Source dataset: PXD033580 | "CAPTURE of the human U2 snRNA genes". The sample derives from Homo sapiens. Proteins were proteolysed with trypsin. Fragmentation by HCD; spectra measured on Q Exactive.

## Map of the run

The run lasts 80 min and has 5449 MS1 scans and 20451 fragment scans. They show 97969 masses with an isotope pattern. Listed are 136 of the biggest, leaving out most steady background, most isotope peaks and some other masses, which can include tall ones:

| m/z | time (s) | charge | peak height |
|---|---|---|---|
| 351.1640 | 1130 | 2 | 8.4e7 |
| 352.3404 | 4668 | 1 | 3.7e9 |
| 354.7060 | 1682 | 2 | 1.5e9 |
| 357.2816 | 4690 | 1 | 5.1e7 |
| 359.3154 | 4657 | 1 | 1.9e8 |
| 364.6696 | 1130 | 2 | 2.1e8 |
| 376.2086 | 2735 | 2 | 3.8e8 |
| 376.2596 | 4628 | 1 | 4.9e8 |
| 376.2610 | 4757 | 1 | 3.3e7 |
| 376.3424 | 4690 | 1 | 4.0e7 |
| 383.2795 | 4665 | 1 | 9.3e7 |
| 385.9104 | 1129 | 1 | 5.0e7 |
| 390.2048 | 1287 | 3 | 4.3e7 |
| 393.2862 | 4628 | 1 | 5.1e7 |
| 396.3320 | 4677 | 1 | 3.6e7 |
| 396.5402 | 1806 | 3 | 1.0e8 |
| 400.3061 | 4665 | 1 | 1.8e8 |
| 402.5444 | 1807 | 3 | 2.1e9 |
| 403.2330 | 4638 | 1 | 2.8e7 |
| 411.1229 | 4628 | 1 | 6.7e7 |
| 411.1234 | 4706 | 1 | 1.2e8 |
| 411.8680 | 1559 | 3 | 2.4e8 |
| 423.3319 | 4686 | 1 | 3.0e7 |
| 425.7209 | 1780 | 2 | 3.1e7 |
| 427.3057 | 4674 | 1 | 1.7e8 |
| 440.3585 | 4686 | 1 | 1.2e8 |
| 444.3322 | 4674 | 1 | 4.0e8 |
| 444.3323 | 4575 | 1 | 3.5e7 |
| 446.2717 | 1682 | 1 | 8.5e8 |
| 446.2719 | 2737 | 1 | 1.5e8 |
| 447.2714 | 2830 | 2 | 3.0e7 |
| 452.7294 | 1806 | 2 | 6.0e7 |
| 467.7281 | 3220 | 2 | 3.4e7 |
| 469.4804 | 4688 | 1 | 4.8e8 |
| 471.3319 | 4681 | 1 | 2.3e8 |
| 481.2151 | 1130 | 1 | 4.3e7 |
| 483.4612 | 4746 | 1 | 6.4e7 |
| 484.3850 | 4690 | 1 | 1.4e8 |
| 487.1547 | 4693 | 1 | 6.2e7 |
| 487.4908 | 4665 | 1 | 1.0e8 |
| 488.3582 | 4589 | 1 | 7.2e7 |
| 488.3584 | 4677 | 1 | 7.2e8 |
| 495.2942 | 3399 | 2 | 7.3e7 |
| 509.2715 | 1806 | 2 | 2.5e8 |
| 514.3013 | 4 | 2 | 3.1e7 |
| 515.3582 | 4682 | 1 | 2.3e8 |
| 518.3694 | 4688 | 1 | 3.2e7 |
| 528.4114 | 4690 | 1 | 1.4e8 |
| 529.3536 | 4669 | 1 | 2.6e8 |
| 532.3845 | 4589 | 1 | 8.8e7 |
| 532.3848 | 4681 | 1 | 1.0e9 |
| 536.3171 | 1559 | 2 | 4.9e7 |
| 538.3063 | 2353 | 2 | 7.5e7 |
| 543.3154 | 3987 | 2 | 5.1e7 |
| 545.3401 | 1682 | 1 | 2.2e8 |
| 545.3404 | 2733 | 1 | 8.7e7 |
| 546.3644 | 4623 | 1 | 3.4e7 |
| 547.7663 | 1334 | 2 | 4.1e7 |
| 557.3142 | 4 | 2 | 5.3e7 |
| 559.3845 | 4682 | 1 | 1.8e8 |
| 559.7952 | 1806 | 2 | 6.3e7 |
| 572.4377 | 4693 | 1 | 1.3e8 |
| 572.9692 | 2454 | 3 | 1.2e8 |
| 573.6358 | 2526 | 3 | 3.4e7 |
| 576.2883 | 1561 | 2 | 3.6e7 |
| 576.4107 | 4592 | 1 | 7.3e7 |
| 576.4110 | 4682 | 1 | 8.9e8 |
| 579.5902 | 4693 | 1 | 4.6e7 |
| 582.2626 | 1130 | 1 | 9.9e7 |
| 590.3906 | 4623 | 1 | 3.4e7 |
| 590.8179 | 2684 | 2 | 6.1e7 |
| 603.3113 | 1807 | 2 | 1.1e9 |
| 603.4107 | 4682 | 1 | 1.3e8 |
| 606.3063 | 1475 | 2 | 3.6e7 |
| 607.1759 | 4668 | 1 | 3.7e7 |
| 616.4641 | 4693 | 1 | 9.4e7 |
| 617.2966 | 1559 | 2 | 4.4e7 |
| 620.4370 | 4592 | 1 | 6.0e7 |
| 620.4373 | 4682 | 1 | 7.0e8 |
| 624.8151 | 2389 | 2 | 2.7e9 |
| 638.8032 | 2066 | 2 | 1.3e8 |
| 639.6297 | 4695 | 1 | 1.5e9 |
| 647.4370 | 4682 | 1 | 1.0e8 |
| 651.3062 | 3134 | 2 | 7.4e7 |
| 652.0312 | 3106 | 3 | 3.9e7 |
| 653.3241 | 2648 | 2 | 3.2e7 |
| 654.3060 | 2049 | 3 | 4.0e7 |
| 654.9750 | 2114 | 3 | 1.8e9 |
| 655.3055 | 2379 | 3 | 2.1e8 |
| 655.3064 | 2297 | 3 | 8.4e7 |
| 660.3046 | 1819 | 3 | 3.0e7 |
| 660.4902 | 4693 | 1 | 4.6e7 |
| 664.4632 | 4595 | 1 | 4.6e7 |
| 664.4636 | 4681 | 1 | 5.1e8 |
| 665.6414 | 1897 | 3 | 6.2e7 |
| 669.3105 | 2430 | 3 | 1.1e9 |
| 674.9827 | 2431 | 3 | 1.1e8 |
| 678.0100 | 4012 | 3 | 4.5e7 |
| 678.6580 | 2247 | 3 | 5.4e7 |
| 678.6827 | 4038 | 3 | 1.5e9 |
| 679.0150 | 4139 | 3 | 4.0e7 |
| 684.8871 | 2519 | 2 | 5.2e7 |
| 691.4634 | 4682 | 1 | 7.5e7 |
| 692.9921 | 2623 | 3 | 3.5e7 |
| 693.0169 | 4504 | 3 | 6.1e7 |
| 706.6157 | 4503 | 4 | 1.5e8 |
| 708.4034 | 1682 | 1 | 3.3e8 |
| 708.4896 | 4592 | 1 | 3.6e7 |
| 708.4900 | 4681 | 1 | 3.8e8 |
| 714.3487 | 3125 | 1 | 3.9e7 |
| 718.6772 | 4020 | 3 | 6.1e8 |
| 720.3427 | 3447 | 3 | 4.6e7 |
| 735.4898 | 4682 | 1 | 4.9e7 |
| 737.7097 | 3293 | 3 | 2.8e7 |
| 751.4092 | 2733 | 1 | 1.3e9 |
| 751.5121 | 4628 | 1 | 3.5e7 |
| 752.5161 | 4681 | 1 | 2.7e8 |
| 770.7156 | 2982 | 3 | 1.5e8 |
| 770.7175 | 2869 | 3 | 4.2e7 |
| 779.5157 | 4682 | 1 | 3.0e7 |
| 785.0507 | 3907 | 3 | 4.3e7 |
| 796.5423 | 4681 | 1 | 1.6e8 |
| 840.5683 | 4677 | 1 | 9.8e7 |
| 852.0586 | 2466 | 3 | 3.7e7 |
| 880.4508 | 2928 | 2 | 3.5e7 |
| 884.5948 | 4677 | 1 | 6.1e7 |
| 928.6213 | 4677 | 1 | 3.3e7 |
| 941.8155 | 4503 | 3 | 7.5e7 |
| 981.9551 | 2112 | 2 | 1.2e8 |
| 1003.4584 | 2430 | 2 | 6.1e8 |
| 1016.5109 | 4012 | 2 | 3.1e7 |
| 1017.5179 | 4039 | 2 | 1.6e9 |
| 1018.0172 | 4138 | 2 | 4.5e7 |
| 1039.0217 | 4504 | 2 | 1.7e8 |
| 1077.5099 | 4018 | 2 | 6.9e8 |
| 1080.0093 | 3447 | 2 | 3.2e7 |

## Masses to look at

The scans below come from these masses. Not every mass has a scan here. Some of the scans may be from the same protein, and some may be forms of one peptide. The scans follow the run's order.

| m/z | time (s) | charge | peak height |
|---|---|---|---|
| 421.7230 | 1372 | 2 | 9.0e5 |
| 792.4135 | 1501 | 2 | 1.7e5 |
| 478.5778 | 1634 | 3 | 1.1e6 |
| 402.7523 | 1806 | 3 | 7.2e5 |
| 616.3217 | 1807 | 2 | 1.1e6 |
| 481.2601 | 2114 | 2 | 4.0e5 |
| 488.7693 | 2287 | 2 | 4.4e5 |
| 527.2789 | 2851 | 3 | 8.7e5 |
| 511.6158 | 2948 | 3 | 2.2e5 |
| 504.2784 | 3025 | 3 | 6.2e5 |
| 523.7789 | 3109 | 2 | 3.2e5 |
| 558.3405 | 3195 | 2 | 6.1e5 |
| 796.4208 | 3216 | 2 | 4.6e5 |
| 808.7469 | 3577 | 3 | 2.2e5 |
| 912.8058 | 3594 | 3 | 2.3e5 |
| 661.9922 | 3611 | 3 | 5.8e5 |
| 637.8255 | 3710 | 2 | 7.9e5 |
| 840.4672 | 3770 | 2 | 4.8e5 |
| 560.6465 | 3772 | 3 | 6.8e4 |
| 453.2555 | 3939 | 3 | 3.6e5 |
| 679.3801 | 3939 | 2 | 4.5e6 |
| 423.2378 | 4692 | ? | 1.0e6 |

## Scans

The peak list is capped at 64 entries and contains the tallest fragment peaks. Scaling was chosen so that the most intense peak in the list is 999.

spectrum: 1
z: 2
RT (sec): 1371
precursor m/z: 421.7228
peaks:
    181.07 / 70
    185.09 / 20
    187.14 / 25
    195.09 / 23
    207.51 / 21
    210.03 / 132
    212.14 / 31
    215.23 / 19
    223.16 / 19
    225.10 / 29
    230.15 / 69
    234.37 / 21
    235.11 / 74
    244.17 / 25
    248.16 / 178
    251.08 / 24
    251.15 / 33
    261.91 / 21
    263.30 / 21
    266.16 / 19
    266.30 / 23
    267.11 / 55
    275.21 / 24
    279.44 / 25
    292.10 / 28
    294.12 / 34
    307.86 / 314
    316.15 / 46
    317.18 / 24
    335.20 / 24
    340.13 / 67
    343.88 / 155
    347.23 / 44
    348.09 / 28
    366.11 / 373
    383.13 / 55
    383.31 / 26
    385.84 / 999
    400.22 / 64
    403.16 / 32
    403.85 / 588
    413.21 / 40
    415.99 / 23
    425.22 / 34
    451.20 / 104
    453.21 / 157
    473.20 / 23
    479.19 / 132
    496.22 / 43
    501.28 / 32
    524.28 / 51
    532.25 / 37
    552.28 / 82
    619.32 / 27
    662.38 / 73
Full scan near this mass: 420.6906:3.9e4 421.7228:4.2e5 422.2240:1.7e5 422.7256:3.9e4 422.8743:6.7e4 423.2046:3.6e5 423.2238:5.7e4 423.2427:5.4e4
What each peak is: 248.16 -> y2, 347.23 -> y3, 662.38 -> y6, 181.07 -> b1, 383.13 -> b3, 496.22 -> b4, 230.15 -> y2-18, 413.21 -> precursor-17(2+)
Top candidate: (carb)-HSDLVTK
Chance of being right: 40%

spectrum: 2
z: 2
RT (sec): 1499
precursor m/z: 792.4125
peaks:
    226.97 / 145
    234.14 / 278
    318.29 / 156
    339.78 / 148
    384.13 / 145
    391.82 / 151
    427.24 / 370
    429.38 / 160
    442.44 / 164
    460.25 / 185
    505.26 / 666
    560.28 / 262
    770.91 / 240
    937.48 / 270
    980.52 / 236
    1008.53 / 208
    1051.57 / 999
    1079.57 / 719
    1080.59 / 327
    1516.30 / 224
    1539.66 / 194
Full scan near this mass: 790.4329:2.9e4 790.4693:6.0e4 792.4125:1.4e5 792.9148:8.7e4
What each peak is: 234.14 -> y2, 505.26 -> y5, 427.24 -> b3, 937.48 -> b9, 1008.53 -> b10, 1079.57 -> b11, 460.25 -> b9-18(2+), 1051.57 -> a11
Top candidate: (carb)-VQRPPSAASAAPSSSK
Chance of being right: 35%

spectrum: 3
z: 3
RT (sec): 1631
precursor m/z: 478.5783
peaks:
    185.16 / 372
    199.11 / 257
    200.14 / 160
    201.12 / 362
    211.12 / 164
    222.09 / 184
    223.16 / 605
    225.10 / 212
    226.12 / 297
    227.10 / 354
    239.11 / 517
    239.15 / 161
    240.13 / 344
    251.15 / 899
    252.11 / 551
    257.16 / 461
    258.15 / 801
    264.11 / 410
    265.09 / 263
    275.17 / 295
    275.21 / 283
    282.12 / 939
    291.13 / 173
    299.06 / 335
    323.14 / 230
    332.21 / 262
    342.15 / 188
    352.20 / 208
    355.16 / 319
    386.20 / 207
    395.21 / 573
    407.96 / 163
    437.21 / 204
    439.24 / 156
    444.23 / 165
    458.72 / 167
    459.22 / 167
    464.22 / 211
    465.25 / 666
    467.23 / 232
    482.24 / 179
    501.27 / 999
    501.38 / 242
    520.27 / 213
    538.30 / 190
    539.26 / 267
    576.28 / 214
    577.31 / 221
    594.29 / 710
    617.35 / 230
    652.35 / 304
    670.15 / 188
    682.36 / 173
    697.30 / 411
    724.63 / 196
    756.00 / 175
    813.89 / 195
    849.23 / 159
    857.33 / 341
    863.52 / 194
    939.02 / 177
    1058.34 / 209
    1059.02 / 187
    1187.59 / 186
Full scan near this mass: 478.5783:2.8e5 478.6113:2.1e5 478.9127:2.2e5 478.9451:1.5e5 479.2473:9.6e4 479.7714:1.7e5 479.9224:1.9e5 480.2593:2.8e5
What each peak is: 275.17 -> y2, 501.27 -> y4, 520.27 -> y9(2+), 282.12 -> b2, 395.21 -> b3, 482.24 -> b4, 682.36 -> b6, 467.23 -> b8(2+), 257.16 -> y2-18, 258.15 -> y2-17, 386.20 -> y3-18, 264.11 -> b2-18, 464.22 -> b4-18, 577.31 -> b5-18, 458.72 -> b8-17(2+), 355.16 -> int PEQ, 459.22 -> b8-17(2+) iso1
Top candidate: (carb)-THLSLSHNPEQK
Chance of being right: 85%

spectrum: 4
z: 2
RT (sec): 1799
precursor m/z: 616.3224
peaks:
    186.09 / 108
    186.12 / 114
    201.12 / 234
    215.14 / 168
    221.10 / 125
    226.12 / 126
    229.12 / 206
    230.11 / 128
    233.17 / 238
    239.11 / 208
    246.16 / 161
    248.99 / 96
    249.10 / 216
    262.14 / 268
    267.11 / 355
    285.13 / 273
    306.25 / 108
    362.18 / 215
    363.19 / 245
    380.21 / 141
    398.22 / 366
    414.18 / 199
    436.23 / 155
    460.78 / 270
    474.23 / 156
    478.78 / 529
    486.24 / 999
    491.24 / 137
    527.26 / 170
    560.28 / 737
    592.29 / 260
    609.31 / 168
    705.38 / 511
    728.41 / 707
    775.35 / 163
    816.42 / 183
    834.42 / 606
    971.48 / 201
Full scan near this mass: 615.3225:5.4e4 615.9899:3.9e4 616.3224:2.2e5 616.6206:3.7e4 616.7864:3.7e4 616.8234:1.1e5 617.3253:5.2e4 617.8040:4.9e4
What each peak is: 262.14 -> y2, 363.19 -> y3, 491.24 -> y4, 592.29 -> y5, 705.38 -> y6, 834.42 -> y7, 971.48 -> y8, 486.24 -> y8(2+), 398.22 -> b3, 527.26 -> b4, 816.42 -> y7-18, 380.21 -> b3-18, 233.17 -> a2, 215.14 -> int LT, 230.11 -> int TQ, 239.11 -> int HE-28, 249.10 -> int HE-18, 267.11 -> int HE, 285.13 -> int FH, 414.18 -> int FHE
Top candidate: IFHELTQTDK
Chance of being right: 99%

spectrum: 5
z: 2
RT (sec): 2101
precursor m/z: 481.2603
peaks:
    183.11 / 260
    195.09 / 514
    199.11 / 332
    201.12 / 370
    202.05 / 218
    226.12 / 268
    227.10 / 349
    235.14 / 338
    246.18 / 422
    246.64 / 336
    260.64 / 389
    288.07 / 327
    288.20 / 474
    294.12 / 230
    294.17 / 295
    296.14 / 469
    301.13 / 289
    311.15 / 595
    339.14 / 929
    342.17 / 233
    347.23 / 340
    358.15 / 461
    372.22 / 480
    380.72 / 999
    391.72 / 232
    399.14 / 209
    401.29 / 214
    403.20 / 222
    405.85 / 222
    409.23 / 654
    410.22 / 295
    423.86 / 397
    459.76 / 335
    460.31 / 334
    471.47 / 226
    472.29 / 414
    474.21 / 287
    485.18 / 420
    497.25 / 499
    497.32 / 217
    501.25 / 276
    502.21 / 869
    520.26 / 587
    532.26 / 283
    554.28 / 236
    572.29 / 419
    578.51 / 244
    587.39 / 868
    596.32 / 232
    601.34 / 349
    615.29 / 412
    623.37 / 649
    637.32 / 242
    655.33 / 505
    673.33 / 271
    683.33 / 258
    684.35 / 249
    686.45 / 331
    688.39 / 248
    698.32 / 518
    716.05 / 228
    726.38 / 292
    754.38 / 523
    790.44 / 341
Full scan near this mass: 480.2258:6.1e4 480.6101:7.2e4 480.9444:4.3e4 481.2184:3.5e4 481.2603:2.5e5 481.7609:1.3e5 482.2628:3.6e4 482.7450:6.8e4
What each peak is: 246.18 -> y2, 347.23 -> y3, 460.31 -> y4, 623.37 -> y5, 380.72 -> y6(2+), 409.23 -> y7(2+), 339.14 -> b3, 502.21 -> b4, 615.29 -> b5, 698.32 -> b6-18, 311.15 -> a3, 474.21 -> a4, 358.15 -> int GHY
Top candidate: (carb)-TGHYLTVK
Chance of being right: 85%

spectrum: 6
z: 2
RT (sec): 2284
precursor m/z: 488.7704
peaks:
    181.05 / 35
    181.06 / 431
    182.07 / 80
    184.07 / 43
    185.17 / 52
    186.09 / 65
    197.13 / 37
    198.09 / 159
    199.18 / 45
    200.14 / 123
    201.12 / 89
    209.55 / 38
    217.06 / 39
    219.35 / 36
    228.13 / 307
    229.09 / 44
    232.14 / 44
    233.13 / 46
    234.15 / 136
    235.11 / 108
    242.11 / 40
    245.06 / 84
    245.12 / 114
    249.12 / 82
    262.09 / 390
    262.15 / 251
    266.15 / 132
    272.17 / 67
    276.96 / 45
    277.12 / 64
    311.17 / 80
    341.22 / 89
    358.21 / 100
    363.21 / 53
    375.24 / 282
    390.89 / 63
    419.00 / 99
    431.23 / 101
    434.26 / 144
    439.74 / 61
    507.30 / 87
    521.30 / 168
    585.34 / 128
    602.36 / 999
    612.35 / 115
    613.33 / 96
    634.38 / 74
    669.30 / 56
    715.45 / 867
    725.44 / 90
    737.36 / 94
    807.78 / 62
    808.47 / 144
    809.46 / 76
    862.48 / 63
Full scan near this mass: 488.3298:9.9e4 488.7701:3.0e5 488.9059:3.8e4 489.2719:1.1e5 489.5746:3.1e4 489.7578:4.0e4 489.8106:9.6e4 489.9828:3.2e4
What each peak is: 262.15 -> y2, 375.24 -> y3, 602.36 -> y5, 715.45 -> y6, 862.48 -> y7, 262.09 -> b2, 245.12 -> y2-17, 358.21 -> y3-17, 585.34 -> y5-17, 198.09 -> b2-64, 245.06 -> b2-17, 311.17 -> b3-64, 200.14 -> int IN-28, 201.12 -> int IS, 228.13 -> int IN
Top candidate: NM(ox)INIISR
Chance of being right: 99%

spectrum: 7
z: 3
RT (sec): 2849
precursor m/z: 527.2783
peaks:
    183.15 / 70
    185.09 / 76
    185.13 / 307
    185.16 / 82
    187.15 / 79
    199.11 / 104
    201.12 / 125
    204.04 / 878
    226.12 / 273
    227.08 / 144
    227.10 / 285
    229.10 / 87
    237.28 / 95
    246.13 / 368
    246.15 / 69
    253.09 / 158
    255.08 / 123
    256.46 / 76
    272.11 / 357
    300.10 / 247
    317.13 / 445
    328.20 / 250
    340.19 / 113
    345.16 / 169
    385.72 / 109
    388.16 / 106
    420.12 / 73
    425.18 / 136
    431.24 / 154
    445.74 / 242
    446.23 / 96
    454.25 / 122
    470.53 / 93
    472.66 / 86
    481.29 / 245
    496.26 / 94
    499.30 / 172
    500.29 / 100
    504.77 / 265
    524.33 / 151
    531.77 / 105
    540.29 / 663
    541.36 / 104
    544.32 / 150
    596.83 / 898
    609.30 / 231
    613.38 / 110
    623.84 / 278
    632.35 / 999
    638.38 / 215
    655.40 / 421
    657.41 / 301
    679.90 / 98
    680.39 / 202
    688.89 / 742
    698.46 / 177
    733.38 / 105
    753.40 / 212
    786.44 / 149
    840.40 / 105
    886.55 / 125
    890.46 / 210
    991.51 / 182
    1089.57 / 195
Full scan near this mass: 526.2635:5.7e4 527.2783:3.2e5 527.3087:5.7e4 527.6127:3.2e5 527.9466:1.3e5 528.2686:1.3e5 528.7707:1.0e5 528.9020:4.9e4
What each peak is: 541.36 -> y4, 655.40 -> y5, 328.20 -> y5(2+), 385.72 -> y6(2+), 454.25 -> y7(2+), 504.77 -> y8(2+), 540.29 -> y9(2+), 596.83 -> y10(2+), 632.35 -> y11(2+), 688.89 -> y12(2+), 204.04 -> b1, 317.13 -> b2, 524.33 -> y4-17, 638.38 -> y5-17, 753.40 -> y6-17, 890.46 -> y7-17, 445.74 -> y7-17(2+), 991.51 -> y8-17, 496.26 -> y8-17(2+), 531.77 -> y9-17(2+), 623.84 -> y11-17(2+), 680.39 -> y12-17(2+), 185.13 -> int LA, 253.09 -> int HD, 425.18 -> int ATHD, 481.29 -> int NPLR
Top candidate: (carb)-C(cam)LALATHDNPLRR
Chance of being right: 90%

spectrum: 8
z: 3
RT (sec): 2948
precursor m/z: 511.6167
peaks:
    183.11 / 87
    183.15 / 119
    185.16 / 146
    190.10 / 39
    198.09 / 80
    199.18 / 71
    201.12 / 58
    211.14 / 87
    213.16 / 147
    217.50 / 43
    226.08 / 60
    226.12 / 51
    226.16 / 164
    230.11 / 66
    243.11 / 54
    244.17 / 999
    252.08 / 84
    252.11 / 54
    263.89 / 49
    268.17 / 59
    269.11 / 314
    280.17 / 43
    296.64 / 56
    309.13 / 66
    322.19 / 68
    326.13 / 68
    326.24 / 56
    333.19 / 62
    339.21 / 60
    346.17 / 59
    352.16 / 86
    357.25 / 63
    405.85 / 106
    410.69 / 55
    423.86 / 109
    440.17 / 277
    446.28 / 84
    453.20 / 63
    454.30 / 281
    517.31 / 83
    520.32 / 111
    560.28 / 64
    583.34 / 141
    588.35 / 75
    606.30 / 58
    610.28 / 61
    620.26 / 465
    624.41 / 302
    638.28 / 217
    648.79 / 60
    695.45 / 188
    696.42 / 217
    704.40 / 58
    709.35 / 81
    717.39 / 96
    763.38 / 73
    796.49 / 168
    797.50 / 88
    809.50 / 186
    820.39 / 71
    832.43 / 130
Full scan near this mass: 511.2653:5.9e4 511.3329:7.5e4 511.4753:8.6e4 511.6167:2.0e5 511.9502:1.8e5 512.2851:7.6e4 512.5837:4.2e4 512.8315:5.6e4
What each peak is: 244.17 -> y2, 357.25 -> y3, 454.30 -> y4, 624.41 -> y6, 695.45 -> y7, 796.49 -> y8, 269.11 -> b2, 326.13 -> b3, 440.17 -> b5, 638.28 -> b7, 226.16 -> y2-18, 620.26 -> b7-18, 820.39 -> b9-18, 410.69 -> b9-18(2+), 610.28 -> a7, 183.11 -> int TV-18, 183.15 -> int LP-28, 201.12 -> int TV, 211.14 -> int LP, 230.11 -> int TAG, 252.11 -> int HGG, 268.17 -> int GLP, 309.13 -> int HGGG, 339.21 -> int AGLP
Top candidate: MHGGGPTVTAGLPLPK
Chance of being right: 99%

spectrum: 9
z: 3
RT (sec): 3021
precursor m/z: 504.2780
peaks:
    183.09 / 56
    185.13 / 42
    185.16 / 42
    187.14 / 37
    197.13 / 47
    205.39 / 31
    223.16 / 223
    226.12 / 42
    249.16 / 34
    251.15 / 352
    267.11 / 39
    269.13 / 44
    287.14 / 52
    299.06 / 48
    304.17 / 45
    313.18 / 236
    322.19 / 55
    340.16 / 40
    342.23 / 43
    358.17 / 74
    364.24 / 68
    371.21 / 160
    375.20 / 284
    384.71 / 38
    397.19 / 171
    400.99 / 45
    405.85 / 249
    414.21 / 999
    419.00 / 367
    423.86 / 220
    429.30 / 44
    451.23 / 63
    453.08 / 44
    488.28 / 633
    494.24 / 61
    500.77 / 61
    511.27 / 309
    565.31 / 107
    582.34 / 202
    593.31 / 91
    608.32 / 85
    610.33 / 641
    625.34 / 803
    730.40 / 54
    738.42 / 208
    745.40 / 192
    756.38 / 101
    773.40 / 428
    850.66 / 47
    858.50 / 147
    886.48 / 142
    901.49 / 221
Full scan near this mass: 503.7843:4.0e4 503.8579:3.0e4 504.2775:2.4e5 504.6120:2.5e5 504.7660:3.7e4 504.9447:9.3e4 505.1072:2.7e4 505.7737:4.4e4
What each peak is: 375.20 -> y3, 488.28 -> y4, 625.34 -> y5, 313.18 -> y5(2+), 738.42 -> y6, 901.49 -> y7, 414.21 -> b3, 511.27 -> b4, 610.33 -> b5, 773.40 -> b6, 886.48 -> b7, 287.14 -> y2-17, 358.17 -> y3-17, 608.32 -> y5-17, 304.17 -> y5-18(2+), 397.19 -> b3-17, 593.31 -> b5-17, 745.40 -> a6, 185.13 -> int LA, 197.13 -> int PV, 223.16 -> int IH-28, 251.15 -> int IH, 322.19 -> int HLA, 364.24 -> int IHL, 451.23 -> int HLAE
Top candidate: (carb)-RVDPVYIHLAER
Chance of being right: 80%

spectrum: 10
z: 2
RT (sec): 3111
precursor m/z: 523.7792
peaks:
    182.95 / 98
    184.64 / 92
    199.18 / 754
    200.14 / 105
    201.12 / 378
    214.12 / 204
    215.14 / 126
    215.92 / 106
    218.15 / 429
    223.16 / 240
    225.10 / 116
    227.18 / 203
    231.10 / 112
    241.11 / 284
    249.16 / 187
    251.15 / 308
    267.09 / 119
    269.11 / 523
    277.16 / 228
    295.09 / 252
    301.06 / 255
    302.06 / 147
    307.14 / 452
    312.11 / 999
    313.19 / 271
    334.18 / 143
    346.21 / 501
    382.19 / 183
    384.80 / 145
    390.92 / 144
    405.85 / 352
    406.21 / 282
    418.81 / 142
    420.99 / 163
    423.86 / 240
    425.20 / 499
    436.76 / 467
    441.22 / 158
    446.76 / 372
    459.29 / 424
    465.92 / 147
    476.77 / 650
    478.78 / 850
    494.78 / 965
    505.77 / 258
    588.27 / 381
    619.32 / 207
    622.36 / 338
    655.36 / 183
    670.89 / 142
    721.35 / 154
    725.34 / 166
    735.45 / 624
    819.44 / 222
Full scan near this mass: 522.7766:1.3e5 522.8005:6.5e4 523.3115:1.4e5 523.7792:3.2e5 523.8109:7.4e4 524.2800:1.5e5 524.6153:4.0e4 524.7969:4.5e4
What each peak is: 218.15 -> y2, 346.21 -> y4, 459.29 -> y5, 622.36 -> y6, 735.45 -> y7, 436.76 -> y8(2+), 312.11 -> b2, 425.20 -> b3, 588.27 -> b4, 200.14 -> y2-18, 201.12 -> y2-17, 313.19 -> int LGAA
Top candidate: (carb)-MHLYLGAAK
Chance of being right: 90%

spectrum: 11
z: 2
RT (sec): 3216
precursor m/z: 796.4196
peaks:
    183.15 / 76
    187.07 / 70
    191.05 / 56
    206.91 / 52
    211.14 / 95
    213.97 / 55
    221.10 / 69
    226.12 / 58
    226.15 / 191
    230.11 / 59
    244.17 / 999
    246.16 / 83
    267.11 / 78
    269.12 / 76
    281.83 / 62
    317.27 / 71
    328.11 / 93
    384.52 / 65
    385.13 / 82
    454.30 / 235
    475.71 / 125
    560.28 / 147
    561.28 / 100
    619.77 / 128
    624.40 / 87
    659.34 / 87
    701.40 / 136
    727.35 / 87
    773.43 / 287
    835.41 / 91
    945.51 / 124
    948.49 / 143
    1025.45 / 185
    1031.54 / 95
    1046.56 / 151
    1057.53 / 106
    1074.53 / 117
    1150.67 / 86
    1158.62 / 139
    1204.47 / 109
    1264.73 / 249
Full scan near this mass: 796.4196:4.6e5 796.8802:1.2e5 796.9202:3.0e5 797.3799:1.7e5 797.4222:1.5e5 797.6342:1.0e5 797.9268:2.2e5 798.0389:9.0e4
Relative to scan 8, the neutral mass is about 59.00 Da heavier. Shared peaks include that scan's y2, y4 and y6. Moved by the same mass: that scan's b2 to 328.11, b3 to 385.13.
What each peak is: 244.17 -> y2, 454.30 -> y4, 624.40 -> y6, 1150.67 -> y12, 1264.73 -> y14, 701.40 -> y15(2+), 191.05 -> b1, 328.11 -> b2, 385.13 -> b3, 1025.45 -> b11, 226.15 -> y2-18, 475.71 -> b10-18(2+), 1074.53 -> b12-64, 183.15 -> int LP-28, 211.14 -> int LP, 230.11 -> int TAG
Top candidate: (carb)-M(ox)HGGGPTVTAGLPLPK
Chance of being right: 90%

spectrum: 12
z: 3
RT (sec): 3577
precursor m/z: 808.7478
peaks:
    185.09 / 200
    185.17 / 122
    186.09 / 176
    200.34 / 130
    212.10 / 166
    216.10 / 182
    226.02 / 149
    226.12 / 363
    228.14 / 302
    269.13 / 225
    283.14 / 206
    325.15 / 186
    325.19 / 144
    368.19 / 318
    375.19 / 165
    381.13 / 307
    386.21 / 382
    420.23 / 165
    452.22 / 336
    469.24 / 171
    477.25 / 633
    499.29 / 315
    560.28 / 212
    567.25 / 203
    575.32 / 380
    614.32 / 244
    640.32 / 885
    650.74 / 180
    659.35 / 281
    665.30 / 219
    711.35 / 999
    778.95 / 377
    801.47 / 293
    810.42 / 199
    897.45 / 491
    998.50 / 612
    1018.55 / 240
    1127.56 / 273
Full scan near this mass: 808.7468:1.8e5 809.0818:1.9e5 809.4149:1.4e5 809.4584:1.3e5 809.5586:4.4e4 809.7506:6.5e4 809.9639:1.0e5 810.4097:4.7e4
What each peak is: 420.23 -> y3, 477.25 -> y4, 640.32 -> y5, 711.35 -> y6, 810.42 -> y7, 897.45 -> y8, 998.50 -> y9, 386.21 -> b3, 499.29 -> b4, 614.32 -> b11(2+), 269.13 -> b2-18, 368.19 -> b3-18, 185.09 -> b3-17(2+), 186.09 -> int NA, 228.14 -> int LN, 381.13 -> int YGC(cam)
Top candidate: (carb)-DKVLTAEELNAAQTSVAYGC(cam)IK
Chance of being right: 35%

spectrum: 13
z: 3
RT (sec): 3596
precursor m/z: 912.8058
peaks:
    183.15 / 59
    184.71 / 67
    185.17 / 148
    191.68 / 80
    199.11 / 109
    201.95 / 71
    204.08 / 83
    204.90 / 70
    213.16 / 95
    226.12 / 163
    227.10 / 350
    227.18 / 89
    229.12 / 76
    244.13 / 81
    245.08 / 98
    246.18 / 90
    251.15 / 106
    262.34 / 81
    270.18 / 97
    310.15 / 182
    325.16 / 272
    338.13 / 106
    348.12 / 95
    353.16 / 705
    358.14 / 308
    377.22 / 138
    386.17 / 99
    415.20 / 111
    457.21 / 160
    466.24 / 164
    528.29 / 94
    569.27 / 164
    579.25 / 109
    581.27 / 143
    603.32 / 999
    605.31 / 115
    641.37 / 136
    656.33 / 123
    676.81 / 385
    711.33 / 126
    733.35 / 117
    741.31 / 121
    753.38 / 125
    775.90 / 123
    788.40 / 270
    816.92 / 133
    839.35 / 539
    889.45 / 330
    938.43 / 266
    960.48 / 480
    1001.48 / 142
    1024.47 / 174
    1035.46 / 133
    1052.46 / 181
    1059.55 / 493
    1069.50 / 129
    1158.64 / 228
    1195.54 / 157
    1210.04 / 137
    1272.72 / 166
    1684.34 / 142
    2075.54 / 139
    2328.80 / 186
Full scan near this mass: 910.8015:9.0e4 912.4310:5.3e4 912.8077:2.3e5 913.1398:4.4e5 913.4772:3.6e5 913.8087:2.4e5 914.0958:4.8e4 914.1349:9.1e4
What each peak is: 246.18 -> y2, 377.22 -> y3, 603.32 -> y5, 788.40 -> y7, 889.45 -> y8, 960.48 -> y9, 1059.55 -> y10, 1158.64 -> y11, 353.16 -> b3, 466.24 -> b4, 581.27 -> b5, 839.35 -> b7, 938.43 -> b8, 1052.46 -> b9, 676.81 -> b12(2+), 733.35 -> b13(2+), 325.16 -> a3, 1024.47 -> a9, 185.17 -> int LV-28, 199.11 -> int PE-28, 213.16 -> int LV, 226.12 -> int QP, 227.10 -> int PE, 227.18 -> int IL, 229.12 -> int LD, 245.08 -> int DE, 251.15 -> int HL, 358.14 -> int PEM, 415.20 -> int NKGD, 457.21 -> int PEMV
Top candidate: (carb)-TAHLDEEVNKGDILVVATGQPEMVK
Chance of being right: 85%

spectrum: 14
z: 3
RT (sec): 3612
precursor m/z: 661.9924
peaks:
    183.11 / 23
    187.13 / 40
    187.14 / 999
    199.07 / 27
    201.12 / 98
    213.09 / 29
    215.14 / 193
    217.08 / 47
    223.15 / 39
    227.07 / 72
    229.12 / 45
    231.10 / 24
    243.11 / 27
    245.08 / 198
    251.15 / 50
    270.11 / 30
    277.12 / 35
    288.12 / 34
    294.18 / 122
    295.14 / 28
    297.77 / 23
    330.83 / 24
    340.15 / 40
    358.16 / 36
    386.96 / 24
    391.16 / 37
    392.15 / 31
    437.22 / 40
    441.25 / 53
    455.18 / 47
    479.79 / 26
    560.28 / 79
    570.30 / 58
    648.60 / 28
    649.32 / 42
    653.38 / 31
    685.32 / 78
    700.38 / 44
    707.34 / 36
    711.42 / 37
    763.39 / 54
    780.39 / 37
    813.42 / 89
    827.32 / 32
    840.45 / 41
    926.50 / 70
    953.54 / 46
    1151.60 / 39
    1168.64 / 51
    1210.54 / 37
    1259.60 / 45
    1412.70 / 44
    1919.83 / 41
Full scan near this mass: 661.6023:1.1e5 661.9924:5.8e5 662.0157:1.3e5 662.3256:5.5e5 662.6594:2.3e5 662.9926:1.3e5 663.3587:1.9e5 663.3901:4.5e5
What each peak is: 294.18 -> y2, 441.25 -> y3, 570.30 -> y4, 685.32 -> y5, 813.42 -> y6, 926.50 -> y7, 649.32 -> y10(2+), 763.39 -> y12(2+), 215.14 -> b2, 187.14 -> a2, 201.12 -> int DL-28, 217.08 -> int ED-28, 227.07 -> int ED-18, 229.12 -> int DL, 243.11 -> int NQ, 245.08 -> int ED, 277.12 -> int EF, 295.14 -> int FF, 340.15 -> int IED-18, 358.16 -> int IED, 392.15 -> int DEF
Top candidate: TIEDLDENQLKDEFFK
Chance of being right: 99%

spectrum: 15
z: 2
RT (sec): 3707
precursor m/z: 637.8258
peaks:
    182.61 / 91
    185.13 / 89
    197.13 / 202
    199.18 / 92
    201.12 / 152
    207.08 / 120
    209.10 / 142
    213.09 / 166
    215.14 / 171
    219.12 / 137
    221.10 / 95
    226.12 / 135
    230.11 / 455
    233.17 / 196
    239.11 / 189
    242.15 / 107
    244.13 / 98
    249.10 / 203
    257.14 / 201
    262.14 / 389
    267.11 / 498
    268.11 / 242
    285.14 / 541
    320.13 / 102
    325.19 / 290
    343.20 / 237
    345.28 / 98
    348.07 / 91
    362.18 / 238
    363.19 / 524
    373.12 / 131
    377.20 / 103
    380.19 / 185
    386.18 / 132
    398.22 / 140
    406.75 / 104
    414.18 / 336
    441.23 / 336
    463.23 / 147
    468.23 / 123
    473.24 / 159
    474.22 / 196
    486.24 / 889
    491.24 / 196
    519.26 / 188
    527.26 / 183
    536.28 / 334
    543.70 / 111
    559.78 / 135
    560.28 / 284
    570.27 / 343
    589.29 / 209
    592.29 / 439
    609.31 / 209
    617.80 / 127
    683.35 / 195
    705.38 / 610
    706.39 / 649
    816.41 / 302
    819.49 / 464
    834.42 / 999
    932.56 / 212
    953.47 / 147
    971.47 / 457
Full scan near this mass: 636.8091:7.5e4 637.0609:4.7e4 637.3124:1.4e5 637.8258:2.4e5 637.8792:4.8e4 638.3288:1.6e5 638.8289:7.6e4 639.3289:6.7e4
Relative to scan 4, this peptide measures about 43.01 Da heavier. Shared peaks include that scan's y2, y3, y4, y5, y6, y7, y8 and y8(2+). Shifted by that mass: scan 4's b3 to 441.23, b4 to 570.27.
What each peak is: 262.14 -> y2, 363.19 -> y3, 491.24 -> y4, 592.29 -> y5, 705.38 -> y6, 834.42 -> y7, 971.47 -> y8, 486.24 -> y8(2+), 559.78 -> y9(2+), 441.23 -> b3, 570.27 -> b4, 683.35 -> b5, 244.13 -> y2-18, 473.24 -> y4-18, 474.22 -> y4-17, 816.41 -> y7-18, 953.47 -> y8-18, 325.19 -> int LTQ-18, 343.20 -> int LTQ, 362.18 -> int HEL-18, 380.19 -> int HEL, 414.18 -> int FHE, 527.26 -> int FHEL
Top candidate: (carb)-IFHELTQTDK
Chance of being right: 90%

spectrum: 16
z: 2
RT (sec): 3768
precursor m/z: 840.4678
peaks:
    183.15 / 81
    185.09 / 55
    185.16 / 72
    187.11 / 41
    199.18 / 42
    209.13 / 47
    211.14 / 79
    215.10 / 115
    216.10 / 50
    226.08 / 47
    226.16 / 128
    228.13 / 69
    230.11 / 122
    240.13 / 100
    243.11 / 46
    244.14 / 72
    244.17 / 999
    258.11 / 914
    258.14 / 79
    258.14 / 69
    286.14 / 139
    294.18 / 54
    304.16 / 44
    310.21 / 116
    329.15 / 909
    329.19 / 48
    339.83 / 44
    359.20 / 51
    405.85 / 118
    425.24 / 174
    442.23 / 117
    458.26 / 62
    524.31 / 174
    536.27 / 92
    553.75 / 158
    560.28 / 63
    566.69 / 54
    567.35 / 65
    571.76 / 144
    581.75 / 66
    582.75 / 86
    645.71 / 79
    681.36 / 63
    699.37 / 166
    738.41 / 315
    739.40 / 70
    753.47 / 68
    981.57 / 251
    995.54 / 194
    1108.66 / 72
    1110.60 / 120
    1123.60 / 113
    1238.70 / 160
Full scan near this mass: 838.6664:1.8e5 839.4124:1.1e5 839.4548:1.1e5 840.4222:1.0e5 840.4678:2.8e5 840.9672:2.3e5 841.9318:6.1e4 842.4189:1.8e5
What each peak is: 244.17 -> y2, 359.20 -> y3, 458.26 -> y4, 981.57 -> y9, 1110.60 -> y10, 1238.70 -> y11, 258.11 -> b2, 329.15 -> b3, 442.23 -> b4, 699.37 -> b6, 1123.60 -> b10, 226.16 -> y2-18, 681.36 -> b6-18, 230.11 -> a2, 183.15 -> int PL-28, 187.11 -> int VD-28, 211.14 -> int PL, 215.10 -> int VD, 240.13 -> int KE-18, 258.14 -> int KE, 310.21 -> int PLV, 425.24 -> int PLVD, 524.31 -> int PLVDV
Top candidate: (carb)-DVAIKEPLVDVVDPK
Chance of being right: 85%

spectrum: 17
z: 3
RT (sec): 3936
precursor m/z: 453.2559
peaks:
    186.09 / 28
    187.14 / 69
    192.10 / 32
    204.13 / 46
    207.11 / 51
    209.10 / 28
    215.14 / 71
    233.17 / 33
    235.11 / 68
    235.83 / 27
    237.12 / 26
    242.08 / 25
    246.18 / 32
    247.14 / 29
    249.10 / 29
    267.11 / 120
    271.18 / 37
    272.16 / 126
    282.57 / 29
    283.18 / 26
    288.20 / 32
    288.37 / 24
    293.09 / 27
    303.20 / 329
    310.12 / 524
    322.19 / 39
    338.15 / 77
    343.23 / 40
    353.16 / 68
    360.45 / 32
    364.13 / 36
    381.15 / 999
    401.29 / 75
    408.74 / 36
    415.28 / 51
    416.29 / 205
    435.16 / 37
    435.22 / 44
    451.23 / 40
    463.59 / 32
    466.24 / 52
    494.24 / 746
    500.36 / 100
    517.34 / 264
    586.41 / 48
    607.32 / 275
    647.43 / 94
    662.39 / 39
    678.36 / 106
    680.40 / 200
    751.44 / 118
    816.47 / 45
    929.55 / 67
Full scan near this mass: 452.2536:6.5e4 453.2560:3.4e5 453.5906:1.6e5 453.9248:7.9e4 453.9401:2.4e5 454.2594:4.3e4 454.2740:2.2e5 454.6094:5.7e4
What each peak is: 246.18 -> y2, 303.20 -> y3, 416.29 -> y4, 517.34 -> y5, 680.40 -> y6, 751.44 -> y7, 310.12 -> b2, 381.15 -> b3, 494.24 -> b4, 607.32 -> b5, 678.36 -> b6, 662.39 -> y6-18, 353.16 -> a3, 466.24 -> a4, 187.14 -> int TL-28, 207.11 -> int AY-28, 209.10 -> int HA, 215.14 -> int TL, 235.11 -> int AY, 272.16 -> int TLG, 322.19 -> int HAL, 435.22 -> int YTLG
Top candidate: (carb)-EHALLAYTLGVK
Chance of being right: 90%

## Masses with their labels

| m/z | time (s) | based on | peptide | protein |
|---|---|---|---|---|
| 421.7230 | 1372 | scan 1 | (carb)-HSDLVTK (only a guess) | ACACA, if the peptide is right |
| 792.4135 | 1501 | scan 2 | (carb)-VQRPPSAASAAPSSSK (only a guess) | NUP188, if the peptide is right |
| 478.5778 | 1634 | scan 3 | (carb)-THLSLSHNPEQK | MTHFD1 |
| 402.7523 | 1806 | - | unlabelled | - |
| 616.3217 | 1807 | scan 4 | IFHELTQTDK | MTHFD1 |
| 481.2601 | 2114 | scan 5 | (carb)-TGHYLTVK | DHX15 |
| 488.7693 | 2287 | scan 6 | NM(ox)INIISR | RARS1 |
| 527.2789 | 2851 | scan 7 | (carb)-C(cam)LALATHDNPLRR | ATP2A2 |
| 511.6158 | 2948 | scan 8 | MHGGGPTVTAGLPLPK | MTHFD1 |
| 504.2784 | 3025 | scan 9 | (carb)-RVDPVYIHLAER (uncertain) | ACACA, if the peptide is right |
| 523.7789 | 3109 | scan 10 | (carb)-MHLYLGAAK | ACACA (or a close relative) |
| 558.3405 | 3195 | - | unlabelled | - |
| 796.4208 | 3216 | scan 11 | (carb)-M(ox)HGGGPTVTAGLPLPK | MTHFD1 |
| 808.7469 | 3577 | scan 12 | (carb)-DKVLTAEELNAAQTSVAYGC(cam)IK (only a guess) | RARS1, if the peptide is right |
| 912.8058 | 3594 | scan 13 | (carb)-TAHLDEEVNKGDILVVATGQPEMVK | MTHFD1 |
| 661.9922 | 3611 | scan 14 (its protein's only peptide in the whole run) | TIEDLDENQLKDEFFK | ARMT1 (rests on one peptide) |
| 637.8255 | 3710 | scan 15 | (carb)-IFHELTQTDK | MTHFD1 |
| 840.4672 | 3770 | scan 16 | (carb)-DVAIKEPLVDVVDPK | PRMT1 |
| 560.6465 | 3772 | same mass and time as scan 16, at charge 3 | (carb)-DVAIKEPLVDVVDPK | PRMT1 |
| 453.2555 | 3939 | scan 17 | (carb)-EHALLAYTLGVK | EEF1A1 (or a close relative) |
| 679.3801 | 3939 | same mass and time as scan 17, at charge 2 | (carb)-EHALLAYTLGVK | EEF1A1 (or a close relative) |
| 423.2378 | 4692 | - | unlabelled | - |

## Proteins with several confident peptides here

- Scans 3, 4, 8, 11, 13 and 15: 4 peptides of C-1-tetrahydrofolate synthase, cytoplasmic (MTHFD1, P11586). These scans cover residues 199-223, 464-473, 706-721 and 867-878 of its 935 residues.